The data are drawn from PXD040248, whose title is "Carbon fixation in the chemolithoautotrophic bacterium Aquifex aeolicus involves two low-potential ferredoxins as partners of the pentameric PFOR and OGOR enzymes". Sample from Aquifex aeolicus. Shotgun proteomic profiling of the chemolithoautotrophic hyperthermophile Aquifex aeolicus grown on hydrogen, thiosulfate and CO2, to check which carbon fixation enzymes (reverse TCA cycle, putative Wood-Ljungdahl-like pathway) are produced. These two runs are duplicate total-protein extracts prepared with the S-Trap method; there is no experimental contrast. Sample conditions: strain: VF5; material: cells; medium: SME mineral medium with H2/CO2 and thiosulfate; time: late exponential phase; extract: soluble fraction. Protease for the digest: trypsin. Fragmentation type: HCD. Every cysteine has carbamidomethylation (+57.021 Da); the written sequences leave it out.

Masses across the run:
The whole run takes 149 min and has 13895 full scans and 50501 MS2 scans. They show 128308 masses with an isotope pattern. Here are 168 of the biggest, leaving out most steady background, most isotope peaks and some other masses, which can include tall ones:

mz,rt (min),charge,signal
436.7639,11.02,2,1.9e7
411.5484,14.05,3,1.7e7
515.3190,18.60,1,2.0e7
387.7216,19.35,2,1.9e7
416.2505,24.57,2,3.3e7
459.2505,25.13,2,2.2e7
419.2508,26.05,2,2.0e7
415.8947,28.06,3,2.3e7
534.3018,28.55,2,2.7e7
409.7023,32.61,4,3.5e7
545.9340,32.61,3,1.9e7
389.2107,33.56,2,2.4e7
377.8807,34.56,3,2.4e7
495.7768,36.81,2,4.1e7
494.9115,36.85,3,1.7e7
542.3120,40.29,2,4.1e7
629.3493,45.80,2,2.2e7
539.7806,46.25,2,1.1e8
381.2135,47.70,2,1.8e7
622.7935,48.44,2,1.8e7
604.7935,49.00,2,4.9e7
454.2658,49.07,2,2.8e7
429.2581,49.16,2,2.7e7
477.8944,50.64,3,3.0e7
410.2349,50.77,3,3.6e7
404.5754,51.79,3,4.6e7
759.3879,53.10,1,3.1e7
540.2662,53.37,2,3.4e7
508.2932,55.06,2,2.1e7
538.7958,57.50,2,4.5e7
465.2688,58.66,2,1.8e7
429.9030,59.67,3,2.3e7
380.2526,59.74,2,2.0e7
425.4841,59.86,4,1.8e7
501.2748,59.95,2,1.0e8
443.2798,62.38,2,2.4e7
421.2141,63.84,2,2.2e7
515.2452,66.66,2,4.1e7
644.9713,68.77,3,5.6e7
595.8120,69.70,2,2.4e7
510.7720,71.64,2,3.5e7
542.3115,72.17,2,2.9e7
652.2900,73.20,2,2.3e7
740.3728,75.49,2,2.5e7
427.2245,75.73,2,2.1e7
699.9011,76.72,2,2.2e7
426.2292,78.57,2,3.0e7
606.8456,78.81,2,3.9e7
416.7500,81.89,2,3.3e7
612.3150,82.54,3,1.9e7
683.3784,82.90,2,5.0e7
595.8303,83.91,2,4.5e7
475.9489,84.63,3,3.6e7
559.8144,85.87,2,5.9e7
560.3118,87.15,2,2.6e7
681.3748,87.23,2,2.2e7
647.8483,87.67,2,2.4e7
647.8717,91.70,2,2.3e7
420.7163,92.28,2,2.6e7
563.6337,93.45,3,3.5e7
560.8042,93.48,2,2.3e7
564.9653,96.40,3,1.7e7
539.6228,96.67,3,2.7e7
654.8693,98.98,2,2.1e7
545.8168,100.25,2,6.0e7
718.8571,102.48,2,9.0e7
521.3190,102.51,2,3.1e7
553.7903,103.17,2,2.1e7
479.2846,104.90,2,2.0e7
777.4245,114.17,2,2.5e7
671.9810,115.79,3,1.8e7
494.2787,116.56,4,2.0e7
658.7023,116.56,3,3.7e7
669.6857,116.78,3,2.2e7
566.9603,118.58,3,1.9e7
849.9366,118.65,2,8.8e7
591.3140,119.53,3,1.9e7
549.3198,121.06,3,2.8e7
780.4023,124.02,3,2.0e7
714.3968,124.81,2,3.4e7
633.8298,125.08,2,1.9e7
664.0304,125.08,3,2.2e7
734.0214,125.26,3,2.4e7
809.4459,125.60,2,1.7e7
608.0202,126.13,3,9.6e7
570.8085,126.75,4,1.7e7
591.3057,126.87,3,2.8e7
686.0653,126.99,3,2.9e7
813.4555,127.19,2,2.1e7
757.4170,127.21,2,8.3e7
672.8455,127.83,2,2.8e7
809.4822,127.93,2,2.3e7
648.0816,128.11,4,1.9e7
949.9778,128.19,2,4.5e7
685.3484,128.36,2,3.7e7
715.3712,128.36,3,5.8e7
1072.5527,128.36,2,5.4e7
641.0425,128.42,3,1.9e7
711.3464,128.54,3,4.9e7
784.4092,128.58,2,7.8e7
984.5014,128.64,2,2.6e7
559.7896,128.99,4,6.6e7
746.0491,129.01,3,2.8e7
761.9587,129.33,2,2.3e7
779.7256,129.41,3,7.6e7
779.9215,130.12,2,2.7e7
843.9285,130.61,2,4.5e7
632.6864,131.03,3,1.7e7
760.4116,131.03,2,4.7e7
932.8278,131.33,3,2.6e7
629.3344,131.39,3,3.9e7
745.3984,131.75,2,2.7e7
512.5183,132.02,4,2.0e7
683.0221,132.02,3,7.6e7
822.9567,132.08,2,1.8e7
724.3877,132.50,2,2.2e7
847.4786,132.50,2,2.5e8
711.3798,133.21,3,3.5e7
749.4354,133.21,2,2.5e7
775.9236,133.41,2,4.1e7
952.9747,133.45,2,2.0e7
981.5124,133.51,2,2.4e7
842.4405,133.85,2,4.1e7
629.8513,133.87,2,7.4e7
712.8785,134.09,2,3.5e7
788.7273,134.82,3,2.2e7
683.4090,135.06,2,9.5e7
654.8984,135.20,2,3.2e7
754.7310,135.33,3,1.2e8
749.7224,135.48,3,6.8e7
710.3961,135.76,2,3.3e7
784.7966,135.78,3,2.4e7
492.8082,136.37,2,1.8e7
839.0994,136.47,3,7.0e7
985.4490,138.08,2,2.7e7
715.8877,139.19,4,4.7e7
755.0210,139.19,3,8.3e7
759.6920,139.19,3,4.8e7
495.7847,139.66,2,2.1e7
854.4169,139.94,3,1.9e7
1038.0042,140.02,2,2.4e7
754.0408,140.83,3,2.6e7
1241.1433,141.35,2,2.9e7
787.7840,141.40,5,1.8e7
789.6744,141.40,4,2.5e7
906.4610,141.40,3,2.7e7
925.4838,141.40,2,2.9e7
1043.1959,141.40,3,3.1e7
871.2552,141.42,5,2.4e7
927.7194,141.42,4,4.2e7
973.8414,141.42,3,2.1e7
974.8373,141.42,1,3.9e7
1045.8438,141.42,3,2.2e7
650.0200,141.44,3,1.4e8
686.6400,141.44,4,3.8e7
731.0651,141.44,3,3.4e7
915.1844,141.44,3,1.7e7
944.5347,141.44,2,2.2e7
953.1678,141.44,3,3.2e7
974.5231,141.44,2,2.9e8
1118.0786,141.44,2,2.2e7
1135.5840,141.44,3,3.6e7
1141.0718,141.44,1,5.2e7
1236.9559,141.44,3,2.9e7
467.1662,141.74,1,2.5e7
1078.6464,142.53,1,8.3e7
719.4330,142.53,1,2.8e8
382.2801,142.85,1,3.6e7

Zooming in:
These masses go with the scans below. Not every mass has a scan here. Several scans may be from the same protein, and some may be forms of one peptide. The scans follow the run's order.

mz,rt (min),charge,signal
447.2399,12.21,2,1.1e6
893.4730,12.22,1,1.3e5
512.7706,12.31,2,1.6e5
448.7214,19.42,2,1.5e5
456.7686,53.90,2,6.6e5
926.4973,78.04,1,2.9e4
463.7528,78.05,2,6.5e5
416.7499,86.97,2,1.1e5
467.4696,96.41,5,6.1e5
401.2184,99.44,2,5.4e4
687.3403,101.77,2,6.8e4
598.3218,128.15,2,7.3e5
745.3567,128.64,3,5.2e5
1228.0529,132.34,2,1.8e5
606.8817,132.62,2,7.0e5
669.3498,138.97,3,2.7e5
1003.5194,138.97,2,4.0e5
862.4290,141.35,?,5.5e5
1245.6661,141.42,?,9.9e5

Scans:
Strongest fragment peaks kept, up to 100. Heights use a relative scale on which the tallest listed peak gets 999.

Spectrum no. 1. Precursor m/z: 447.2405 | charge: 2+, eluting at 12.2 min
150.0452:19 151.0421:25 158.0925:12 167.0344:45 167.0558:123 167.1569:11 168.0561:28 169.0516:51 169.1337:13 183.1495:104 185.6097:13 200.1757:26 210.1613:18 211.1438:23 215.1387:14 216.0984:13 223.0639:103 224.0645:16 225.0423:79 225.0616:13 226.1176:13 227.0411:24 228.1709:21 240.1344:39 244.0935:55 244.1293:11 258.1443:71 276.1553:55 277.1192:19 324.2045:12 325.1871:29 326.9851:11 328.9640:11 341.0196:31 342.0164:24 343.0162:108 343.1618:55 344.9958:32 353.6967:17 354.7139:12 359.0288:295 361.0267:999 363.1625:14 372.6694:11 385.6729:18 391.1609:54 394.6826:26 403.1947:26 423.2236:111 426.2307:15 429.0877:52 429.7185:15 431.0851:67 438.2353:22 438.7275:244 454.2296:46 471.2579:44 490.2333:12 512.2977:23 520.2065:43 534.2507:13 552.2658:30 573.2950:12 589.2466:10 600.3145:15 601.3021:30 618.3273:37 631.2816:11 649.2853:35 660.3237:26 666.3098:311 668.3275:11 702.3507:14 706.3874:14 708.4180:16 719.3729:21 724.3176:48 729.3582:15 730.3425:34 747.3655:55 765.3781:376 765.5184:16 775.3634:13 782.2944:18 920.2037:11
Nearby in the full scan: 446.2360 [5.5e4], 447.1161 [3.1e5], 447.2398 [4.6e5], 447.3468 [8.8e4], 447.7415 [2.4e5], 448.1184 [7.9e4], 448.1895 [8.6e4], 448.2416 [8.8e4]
Leading candidate: KVNEFEK
Posterior probability: 99%
Fragment ions: 276.1553 is y2; 423.2236 is y3; 552.2658 is y4; 666.3098 is y5; 765.3781 is y6; 228.1709 is b2; 471.2579 is b4; 618.3273 is b5; 747.3655 is b6; 258.1443 is y2-H2O; 534.2507 is y4-H2O; 649.2853 is y5-NH3; 210.1613 is b2-H2O; 211.1438 is b2-NH3; 324.2045 is b3-H2O; 325.1871 is b3-NH3; 454.2296 is b4-NH3; 600.3145 is b5-H2O; 601.3021 is b5-NH3; 729.3582 is b6-H2O; 730.3425 is b6-NH3; 200.1757 is a2; 719.3729 is a6; 438.2353 is prec-H2O²⁺; 438.7275 is prec-NH3²⁺; 343.1618 is internal VNE; 391.1609 is internal NEF; 490.2333 is internal VNEF; 520.2065 is internal NEFE

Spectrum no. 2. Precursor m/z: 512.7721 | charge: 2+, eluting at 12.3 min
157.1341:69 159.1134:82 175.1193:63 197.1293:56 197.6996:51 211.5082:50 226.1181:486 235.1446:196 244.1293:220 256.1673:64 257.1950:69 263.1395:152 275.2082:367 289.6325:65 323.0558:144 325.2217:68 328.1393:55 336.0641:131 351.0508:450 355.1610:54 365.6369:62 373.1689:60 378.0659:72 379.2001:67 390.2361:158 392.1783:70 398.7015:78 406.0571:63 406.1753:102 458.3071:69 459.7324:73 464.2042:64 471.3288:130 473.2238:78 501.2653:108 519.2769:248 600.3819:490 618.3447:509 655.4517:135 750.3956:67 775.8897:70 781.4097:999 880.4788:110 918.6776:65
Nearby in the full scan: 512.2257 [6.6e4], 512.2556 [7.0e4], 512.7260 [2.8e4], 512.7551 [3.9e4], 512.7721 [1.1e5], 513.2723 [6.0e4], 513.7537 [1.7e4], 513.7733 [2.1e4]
Leading candidate: GSVYVEDKK
Posterior probability: 90%
Fragment ions: 275.2082 is y2; 390.2361 is y3; 519.2769 is y4; 618.3447 is y5; 781.4097 is y6; 880.4788 is y7; 244.1293 is b3; 257.1950 is y2-H2O; 501.2653 is y4-H2O; 226.1181 is b3-H2O; 235.1446 is internal VY-CO; 263.1395 is internal VY; 355.1610 is internal EDK-H2O; 373.1689 is internal EDK

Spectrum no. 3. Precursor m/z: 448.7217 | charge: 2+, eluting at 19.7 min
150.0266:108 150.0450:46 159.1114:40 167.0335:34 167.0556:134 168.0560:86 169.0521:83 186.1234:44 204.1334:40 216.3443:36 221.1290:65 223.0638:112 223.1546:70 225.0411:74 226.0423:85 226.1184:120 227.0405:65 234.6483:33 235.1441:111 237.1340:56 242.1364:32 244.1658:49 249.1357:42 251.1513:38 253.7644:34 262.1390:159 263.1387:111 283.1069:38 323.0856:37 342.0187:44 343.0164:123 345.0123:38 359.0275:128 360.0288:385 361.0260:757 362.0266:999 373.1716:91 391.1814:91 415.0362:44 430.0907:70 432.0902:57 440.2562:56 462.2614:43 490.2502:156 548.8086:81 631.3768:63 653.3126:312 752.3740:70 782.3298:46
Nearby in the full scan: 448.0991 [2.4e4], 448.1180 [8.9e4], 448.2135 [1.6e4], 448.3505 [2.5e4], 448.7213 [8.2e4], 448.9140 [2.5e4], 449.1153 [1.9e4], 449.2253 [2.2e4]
Against scan 2, the neutral mass is about 128.10 Da lighter. Moved by the same mass: that scan's y3 to 262.1390 (y2 here), y4 to 391.1814 (y3 here), y5 to 490.2502 (y4 here), y6 to 653.3126 (y5 here), y7 to 752.3740 (y6 here).
Leading candidate: GSVYVEDK
Posterior probability: 99%
Fragment ions: 262.1390 is y2; 391.1814 is y3; 490.2502 is y4; 653.3126 is y5; 752.3740 is y6; 373.1716 is y3-H2O; 226.1184 is b3-H2O

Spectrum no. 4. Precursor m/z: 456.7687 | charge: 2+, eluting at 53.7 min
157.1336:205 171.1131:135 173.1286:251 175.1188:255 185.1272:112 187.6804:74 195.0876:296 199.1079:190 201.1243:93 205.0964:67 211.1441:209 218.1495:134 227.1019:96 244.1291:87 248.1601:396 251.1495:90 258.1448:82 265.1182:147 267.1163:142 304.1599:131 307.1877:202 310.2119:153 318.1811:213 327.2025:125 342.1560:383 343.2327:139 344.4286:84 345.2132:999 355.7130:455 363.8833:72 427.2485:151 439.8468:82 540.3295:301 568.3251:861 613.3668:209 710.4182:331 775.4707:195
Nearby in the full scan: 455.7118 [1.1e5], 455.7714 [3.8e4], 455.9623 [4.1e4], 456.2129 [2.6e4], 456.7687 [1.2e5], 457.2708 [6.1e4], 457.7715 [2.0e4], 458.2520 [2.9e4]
Leading candidate: HGFLIPTK
Posterior probability: 98%
Fragment ions: 248.1601 is y2; 345.2132 is y3; 775.4707 is y7; 195.0876 is b2; 342.1560 is b3; 568.3251 is b5; 327.2025 is y3-H2O; 540.3295 is a5; 318.1811 is internal GFL

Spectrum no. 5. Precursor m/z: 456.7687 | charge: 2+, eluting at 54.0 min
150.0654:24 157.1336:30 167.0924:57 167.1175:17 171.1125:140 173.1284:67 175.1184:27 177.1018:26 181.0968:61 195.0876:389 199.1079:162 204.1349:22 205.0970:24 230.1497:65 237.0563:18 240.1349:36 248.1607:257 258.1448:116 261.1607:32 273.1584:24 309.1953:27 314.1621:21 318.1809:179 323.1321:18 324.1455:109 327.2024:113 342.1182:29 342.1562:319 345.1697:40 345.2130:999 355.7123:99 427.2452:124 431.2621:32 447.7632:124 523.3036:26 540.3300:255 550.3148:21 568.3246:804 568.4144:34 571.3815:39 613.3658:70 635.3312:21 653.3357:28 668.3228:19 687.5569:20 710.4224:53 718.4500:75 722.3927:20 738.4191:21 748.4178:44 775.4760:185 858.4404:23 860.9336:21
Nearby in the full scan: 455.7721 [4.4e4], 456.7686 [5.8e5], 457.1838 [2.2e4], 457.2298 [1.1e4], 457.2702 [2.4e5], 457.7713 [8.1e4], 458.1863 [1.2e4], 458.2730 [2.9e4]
Same precursor as scan 4 and at about the same time. Recurring here: that scan's b2, b3, b5, y2, y3 and y7.
Leading candidate: HGFLIPTK
Posterior probability: 99%
Fragment ions: 248.1607 is y2; 345.2130 is y3; 571.3815 is y5; 718.4500 is y6; 775.4760 is y7; 195.0876 is b2; 342.1562 is b3; 568.3246 is b5; 230.1497 is y2-H2O; 327.2024 is y3-H2O; 324.1455 is b3-H2O; 550.3148 is b5-H2O; 748.4178 is b7-H2O; 167.0924 is a2; 314.1621 is a3; 540.3300 is a5; 447.7632 is prec-H2O²⁺; 171.1125 is internal PT-CO; 177.1018 is internal GF-CO; 181.0968 is internal PT-H2O; 199.1079 is internal PT; 205.0970 is internal GF; 261.1607 is internal FL; 318.1809 is internal GFL; 431.2621 is internal GFLI

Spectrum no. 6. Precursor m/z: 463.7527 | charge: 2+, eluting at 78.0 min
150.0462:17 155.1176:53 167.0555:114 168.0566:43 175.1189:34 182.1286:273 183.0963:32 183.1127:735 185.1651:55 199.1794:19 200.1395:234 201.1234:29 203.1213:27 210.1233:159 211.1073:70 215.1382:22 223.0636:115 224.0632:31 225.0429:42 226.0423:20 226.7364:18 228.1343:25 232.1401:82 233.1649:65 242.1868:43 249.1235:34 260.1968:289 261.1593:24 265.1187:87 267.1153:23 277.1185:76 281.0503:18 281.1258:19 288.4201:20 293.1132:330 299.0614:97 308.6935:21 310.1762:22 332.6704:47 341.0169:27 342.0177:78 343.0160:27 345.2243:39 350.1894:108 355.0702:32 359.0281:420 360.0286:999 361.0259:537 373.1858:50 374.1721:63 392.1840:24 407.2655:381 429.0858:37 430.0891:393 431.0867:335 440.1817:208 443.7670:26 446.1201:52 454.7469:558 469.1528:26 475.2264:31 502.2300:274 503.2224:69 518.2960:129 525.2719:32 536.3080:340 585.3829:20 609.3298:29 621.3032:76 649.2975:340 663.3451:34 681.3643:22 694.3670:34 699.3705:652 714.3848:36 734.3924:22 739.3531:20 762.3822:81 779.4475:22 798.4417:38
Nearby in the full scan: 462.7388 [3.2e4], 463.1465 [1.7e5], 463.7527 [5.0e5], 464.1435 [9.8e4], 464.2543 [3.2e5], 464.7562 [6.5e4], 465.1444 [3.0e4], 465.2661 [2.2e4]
Leading candidate: QVYEFLK
Posterior probability: 99%
Fragment ions: 260.1968 is y2; 407.2655 is y3; 536.3080 is y4; 699.3705 is y5; 350.1894 is y5²⁺; 798.4417 is y6; 228.1343 is b2; 242.1868 is y2-H2O; 518.2960 is y4-H2O; 681.3643 is y5-H2O; 210.1233 is b2-H2O; 211.1073 is b2-NH3; 373.1858 is b3-H2O; 374.1721 is b3-NH3; 502.2300 is b4-H2O; 649.2975 is b5-H2O; 762.3822 is b6-H2O; 200.1395 is a2; 454.7469 is prec-H2O²⁺; 392.1840 is internal VYE; 440.1817 is internal YEF

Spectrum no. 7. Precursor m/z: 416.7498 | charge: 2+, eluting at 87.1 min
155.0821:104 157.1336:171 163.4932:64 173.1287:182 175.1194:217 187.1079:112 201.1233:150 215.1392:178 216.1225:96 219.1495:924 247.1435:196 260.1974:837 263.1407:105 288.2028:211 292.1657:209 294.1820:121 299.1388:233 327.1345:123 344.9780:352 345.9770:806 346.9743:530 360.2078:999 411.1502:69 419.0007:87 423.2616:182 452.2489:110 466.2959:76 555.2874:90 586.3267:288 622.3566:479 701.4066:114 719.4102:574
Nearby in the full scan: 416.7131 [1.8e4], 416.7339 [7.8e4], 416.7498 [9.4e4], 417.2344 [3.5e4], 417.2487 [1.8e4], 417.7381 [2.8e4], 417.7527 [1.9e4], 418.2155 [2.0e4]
Leading candidate: no confident match

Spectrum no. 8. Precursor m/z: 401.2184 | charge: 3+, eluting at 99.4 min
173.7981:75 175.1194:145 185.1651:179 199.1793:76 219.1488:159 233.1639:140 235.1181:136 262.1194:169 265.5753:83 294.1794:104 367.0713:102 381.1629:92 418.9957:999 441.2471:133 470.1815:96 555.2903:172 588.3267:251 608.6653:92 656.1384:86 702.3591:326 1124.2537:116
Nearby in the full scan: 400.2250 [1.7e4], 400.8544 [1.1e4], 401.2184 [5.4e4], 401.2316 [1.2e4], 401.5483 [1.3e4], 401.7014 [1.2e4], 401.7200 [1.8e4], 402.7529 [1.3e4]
Leading candidate: unknown

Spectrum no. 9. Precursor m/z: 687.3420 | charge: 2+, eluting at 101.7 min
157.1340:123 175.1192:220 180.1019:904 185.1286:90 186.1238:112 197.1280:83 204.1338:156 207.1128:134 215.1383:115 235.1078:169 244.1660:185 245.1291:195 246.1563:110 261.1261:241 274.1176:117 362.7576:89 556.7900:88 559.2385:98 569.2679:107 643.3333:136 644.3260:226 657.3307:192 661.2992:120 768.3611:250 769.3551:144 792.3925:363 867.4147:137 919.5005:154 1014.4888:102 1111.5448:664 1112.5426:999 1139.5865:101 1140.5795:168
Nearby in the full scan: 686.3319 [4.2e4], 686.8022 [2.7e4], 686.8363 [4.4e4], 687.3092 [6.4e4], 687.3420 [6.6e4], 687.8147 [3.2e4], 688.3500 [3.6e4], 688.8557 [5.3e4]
Leading candidate: IM(+15.99)PFVSEEFTR at M+2
Posterior probability: 90%
Fragment ions: 175.1192 is y1; 768.3611 is y6; 867.4147 is y7; 1014.4888 is y8; 1111.5448 is y9; 261.1261 is b2; 197.1280 is b2-CH4SO; 1112.5426 is y9 13C

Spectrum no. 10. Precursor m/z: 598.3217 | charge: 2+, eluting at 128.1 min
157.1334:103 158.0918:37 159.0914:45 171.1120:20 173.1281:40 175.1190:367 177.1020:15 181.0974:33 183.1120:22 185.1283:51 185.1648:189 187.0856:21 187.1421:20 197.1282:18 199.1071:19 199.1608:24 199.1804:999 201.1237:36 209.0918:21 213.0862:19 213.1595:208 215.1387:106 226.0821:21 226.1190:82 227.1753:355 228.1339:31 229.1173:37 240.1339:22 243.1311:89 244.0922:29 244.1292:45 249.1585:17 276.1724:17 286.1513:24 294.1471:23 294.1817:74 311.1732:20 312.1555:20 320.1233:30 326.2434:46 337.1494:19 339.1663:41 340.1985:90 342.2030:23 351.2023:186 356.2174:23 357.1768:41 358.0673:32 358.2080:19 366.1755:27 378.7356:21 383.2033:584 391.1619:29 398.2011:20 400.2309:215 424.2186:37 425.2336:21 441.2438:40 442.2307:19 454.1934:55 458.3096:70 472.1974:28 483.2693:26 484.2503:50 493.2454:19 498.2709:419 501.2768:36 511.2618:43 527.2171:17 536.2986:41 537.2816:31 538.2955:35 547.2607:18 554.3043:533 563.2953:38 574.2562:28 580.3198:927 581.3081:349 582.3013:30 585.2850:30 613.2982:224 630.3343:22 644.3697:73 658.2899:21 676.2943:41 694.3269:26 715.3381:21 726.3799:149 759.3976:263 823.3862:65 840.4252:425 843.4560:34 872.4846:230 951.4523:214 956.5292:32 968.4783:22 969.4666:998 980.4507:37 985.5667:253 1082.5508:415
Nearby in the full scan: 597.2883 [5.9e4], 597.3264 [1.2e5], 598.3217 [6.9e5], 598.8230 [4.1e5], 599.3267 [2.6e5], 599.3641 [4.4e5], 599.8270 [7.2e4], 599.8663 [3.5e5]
Leading candidate: ILENLDFGFK
Posterior probability: 99%
Fragment ions: 294.1817 is y2; 351.2023 is y3; 498.2709 is y4; 613.2982 is y5; 726.3799 is y6; 840.4252 is y7; 969.4666 is y8; 1082.5508 is y9; 227.1753 is b2; 356.2174 is b3; 276.1724 is y2-H2O; 951.4523 is y8-H2O; 199.1804 is a2; 201.1237 is internal LD-CO; 226.0821 is internal EN-H2O; 228.1339 is internal NL; 229.1173 is internal LD; 244.0922 is internal EN; 320.1233 is internal DFG; 339.1663 is internal LEN-H2O; 357.1768 is internal LEN

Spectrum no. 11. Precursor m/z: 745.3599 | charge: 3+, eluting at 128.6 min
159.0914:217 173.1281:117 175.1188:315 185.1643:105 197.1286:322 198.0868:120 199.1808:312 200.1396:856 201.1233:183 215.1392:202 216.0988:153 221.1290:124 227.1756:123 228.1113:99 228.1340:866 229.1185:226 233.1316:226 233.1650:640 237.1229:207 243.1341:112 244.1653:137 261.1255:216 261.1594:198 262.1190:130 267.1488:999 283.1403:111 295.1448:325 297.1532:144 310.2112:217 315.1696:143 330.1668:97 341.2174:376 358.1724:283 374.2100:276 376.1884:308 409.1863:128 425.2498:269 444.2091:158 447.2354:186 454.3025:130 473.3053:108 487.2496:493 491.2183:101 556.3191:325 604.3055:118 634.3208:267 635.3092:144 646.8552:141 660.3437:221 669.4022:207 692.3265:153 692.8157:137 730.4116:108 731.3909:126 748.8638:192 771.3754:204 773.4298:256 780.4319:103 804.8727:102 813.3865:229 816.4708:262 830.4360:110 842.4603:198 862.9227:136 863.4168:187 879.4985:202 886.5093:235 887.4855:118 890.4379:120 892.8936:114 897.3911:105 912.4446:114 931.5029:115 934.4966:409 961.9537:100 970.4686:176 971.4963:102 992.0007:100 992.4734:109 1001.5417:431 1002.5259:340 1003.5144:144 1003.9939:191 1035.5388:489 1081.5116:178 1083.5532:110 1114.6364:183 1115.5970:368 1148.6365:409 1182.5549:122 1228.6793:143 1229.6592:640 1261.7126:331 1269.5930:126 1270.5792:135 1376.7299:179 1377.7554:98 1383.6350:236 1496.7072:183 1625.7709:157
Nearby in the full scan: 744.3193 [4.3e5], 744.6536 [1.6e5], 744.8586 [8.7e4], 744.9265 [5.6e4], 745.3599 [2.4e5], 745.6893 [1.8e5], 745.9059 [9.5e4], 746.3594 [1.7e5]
Leading candidate: FFNTVEINSTFYHFPNEK
Posterior probability: 99%
Fragment ions: 487.2496 is y4; 634.3208 is y5; 771.3754 is y6; 1081.5116 is y8; 1182.5549 is y9; 1269.5930 is y10; 635.3092 is y10²⁺; 1383.6350 is y11; 692.3265 is y11²⁺; 1496.7072 is y12; 748.8638 is y12²⁺; 1625.7709 is y13; 813.3865 is y13²⁺; 862.9227 is y14²⁺; 970.4686 is y16²⁺; 295.1448 is b2; 409.1863 is b3; 804.8727 is y13-NH3²⁺; 961.9537 is y16-NH3²⁺; 267.1488 is a2; 315.1696 is internal NTV; 330.1668 is internal TVE; 444.2091 is internal NTVE; 863.4168 is y14²⁺ 13C

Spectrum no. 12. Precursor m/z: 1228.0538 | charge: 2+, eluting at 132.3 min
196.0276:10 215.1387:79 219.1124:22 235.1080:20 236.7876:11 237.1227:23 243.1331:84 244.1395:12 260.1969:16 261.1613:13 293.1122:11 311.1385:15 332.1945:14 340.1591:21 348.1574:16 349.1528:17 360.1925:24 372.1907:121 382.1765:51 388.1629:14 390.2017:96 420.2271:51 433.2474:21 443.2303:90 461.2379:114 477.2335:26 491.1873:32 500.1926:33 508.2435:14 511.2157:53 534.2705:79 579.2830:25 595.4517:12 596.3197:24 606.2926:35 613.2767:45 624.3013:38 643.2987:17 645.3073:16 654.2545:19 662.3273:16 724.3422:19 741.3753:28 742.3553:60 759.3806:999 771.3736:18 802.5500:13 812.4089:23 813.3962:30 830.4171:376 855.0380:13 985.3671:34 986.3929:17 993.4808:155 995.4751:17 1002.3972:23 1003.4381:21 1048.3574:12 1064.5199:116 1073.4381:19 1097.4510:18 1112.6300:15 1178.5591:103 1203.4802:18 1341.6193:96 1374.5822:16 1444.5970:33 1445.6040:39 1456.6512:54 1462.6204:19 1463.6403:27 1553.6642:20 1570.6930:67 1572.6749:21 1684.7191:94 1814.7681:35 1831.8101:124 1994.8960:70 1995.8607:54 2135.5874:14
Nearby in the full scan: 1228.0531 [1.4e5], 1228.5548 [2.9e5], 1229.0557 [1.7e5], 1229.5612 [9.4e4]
Leading candidate: EIFAYFNNDYNAYAPQNCLK
Posterior probability: 99%
Fragment ions: 260.1969 is y2; 420.2271 is y3; 534.2705 is y4; 662.3273 is y5; 759.3806 is y6; 830.4171 is y7; 993.4808 is y8; 1064.5199 is y9; 1178.5591 is y10; 1341.6193 is y11; 1456.6512 is y12; 1570.6930 is y13; 1684.7191 is y14; 1831.8101 is y15; 243.1331 is b2; 390.2017 is b3; 461.2379 is b4; 624.3013 is b5; 771.3736 is b6; 1462.6204 is b12; 645.3073 is y5-NH3; 742.3553 is y6-NH3; 813.3962 is y7-NH3; 1553.6642 is y13-NH3; 1814.7681 is y15-NH3; 372.1907 is b3-H2O; 443.2303 is b4-H2O; 606.2926 is b5-H2O; 1097.4510 is b9-NH3; 1445.6040 is b12-NH3; 215.1387 is a2; 433.2474 is a4; 219.1124 is internal FA; 235.1080 is internal AY; 261.1613 is internal IF; 311.1385 is internal YF; 332.1945 is internal IFA; 340.1591 is internal PQN; 349.1528 is internal YNA; 382.1765 is internal FAY; 388.1629 is internal NCL; 491.1873 is internal FNND; 500.1926 is internal PQNC; 613.2767 is internal PQNCL

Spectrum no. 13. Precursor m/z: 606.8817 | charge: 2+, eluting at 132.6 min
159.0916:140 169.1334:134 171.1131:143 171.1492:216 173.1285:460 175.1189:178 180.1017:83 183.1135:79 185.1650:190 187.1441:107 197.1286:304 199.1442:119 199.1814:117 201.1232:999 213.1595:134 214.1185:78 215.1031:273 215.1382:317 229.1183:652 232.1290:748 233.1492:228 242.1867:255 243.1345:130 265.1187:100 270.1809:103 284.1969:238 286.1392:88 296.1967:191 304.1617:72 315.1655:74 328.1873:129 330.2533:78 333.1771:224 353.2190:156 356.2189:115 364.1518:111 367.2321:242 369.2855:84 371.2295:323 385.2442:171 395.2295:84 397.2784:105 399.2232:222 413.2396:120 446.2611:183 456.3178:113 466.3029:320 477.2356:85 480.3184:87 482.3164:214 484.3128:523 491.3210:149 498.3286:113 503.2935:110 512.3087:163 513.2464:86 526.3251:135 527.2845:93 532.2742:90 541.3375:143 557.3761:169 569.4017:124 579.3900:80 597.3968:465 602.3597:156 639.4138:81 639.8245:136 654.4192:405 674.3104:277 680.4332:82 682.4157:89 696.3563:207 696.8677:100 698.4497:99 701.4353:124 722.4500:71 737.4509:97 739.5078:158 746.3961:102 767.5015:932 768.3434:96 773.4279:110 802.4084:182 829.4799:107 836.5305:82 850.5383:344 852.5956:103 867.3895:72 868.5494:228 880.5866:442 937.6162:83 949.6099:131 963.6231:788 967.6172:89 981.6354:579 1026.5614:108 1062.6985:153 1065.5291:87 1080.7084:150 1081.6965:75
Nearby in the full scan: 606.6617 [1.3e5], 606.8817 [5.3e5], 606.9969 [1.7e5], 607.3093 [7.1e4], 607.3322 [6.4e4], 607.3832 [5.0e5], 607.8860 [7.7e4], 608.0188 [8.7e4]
Leading candidate: LKELLGLLTVN
Posterior probability: 99%
Fragment ions: 232.1290 is y2; 333.1771 is y3; 446.2611 is y4; 242.1867 is b2; 371.2295 is b3; 484.3128 is b4; 597.3968 is b5; 654.4192 is b6; 767.5015 is b7; 880.5866 is b8; 981.6354 is b9; 491.3210 is b9²⁺; 1080.7084 is b10; 214.1185 is y2-H2O; 215.1031 is y2-NH3; 315.1655 is y3-H2O; 541.3375 is y5-H2O; 353.2190 is b3-H2O; 466.3029 is b4-H2O; 579.3900 is b5-H2O; 963.6231 is b9-H2O; 482.3164 is b9-H2O²⁺; 1062.6985 is b10-H2O; 456.3178 is a4; 569.4017 is a5; 739.5078 is a7; 852.5956 is a8; 284.1969 is internal LLG; 356.2189 is internal ELL; 385.2442 is internal GLLT; 397.2784 is internal LLGL; 413.2396 is internal ELLG
Apparently also in the isolation window: EYIAQGDVIQVVLSQR, charge 3, m/z 606.66; its peaks: 175.1189 is y1; 477.2356 is b4; 503.2935 is y4; 602.3597 is y5; 701.4353 is y6

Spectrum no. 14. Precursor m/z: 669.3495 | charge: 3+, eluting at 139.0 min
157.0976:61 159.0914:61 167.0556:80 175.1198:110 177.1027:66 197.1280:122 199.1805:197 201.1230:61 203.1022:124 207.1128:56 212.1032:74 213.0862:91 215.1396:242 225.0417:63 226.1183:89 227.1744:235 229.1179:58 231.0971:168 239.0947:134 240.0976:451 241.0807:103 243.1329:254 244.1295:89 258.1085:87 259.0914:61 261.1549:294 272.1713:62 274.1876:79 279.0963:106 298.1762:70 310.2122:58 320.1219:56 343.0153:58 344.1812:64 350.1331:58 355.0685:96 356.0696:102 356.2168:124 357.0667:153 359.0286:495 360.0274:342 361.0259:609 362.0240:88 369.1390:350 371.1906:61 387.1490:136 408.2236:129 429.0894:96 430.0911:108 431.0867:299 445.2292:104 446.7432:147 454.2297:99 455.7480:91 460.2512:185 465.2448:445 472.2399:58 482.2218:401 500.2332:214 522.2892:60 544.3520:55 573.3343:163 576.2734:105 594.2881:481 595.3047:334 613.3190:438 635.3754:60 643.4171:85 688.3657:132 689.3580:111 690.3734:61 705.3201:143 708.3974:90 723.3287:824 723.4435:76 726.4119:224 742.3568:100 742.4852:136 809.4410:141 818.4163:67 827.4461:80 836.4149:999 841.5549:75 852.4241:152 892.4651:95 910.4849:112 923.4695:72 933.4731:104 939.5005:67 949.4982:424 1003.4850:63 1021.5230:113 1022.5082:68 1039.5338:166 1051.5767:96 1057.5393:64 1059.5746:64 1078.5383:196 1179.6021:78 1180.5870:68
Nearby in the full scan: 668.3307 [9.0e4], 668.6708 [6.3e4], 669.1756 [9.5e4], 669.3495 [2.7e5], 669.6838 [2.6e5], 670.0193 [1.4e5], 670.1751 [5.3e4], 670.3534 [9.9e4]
Leading candidate: EQELILTTEILEEGFNK
Posterior probability: 99%
Fragment ions: 261.1549 is y2; 408.2236 is y3; 465.2448 is y4; 594.2881 is y5; 723.3287 is y6; 836.4149 is y7; 949.4982 is y8; 1078.5383 is y9; 258.1085 is b2; 387.1490 is b3; 500.2332 is b4; 613.3190 is b5; 827.4461 is b7; 1057.5393 is b9; 244.1295 is y2-NH3; 576.2734 is y5-H2O; 705.3201 is y6-H2O; 240.0976 is b2-H2O; 241.0807 is b2-NH3; 369.1390 is b3-H2O; 482.2218 is b4-H2O; 595.3047 is b5-H2O; 708.3974 is b6-H2O; 809.4410 is b7-H2O; 910.4849 is b8-H2O; 1039.5338 is b9-H2O; 472.2399 is a4; 197.1280 is internal LT-H2O; 199.1805 is internal LI-CO; 203.1022 is internal TT; 213.0862 is internal TE-H2O; 215.1396 is internal LT; 227.1744 is internal LI; 231.0971 is internal TE; 243.1329 is internal EL; 259.0914 is internal EE; 344.1812 is internal TEI; 356.2168 is internal ELI; 371.1906 is internal QEL; 445.2292 is internal LTTE

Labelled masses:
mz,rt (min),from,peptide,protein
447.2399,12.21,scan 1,KVNEFEK,rgy1
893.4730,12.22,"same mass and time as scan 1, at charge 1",KVNEFEK,rgy1
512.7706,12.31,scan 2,GSVYVEDKK,rgy1
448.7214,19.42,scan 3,GSVYVEDK,rgy1
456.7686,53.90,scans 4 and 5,HGFLIPTK,rgy1
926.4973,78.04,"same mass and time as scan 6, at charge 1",QVYEFLK,rgy1
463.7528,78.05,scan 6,QVYEFLK,rgy1
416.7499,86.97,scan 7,unlabelled,-
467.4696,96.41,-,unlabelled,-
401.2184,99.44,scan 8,unlabelled,-
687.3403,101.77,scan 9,IM(+15.99)PFVSEEFTR at M+2,rgy1
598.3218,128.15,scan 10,ILENLDFGFK,DUF72 domain-containing protein (O67070)
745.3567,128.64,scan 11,FFNTVEINSTFYHFPNEK,DUF72 domain-containing protein (O67070)
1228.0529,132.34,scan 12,EIFAYFNNDYNAYAPQNCLK,DUF72 domain-containing protein (O67070)
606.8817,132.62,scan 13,LKELLGLLTVN,DUF72 domain-containing protein (O67070)
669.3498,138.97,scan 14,EQELILTTEILEEGFNK,rgy1
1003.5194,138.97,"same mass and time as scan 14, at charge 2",EQELILTTEILEEGFNK,rgy1
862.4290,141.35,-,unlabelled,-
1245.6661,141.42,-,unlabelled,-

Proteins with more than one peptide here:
- Scans 1, 2, 3, 4, 5, 6, 9 and 14: 7 peptides of Reverse gyrase 1 (rgy1, O67037). These scans cover residues 995-1011, 1023-1031, 1079-1086, 1090-1096, 1101-1111 and 1137-1143 of its 1146 residues.
- Scans 10, 11, 12 and 13: 4 peptides of DUF72 domain-containing protein (aq_926, O67070). These scans cover residues 45-62, 134-143 and 222-252 of its 252 residues.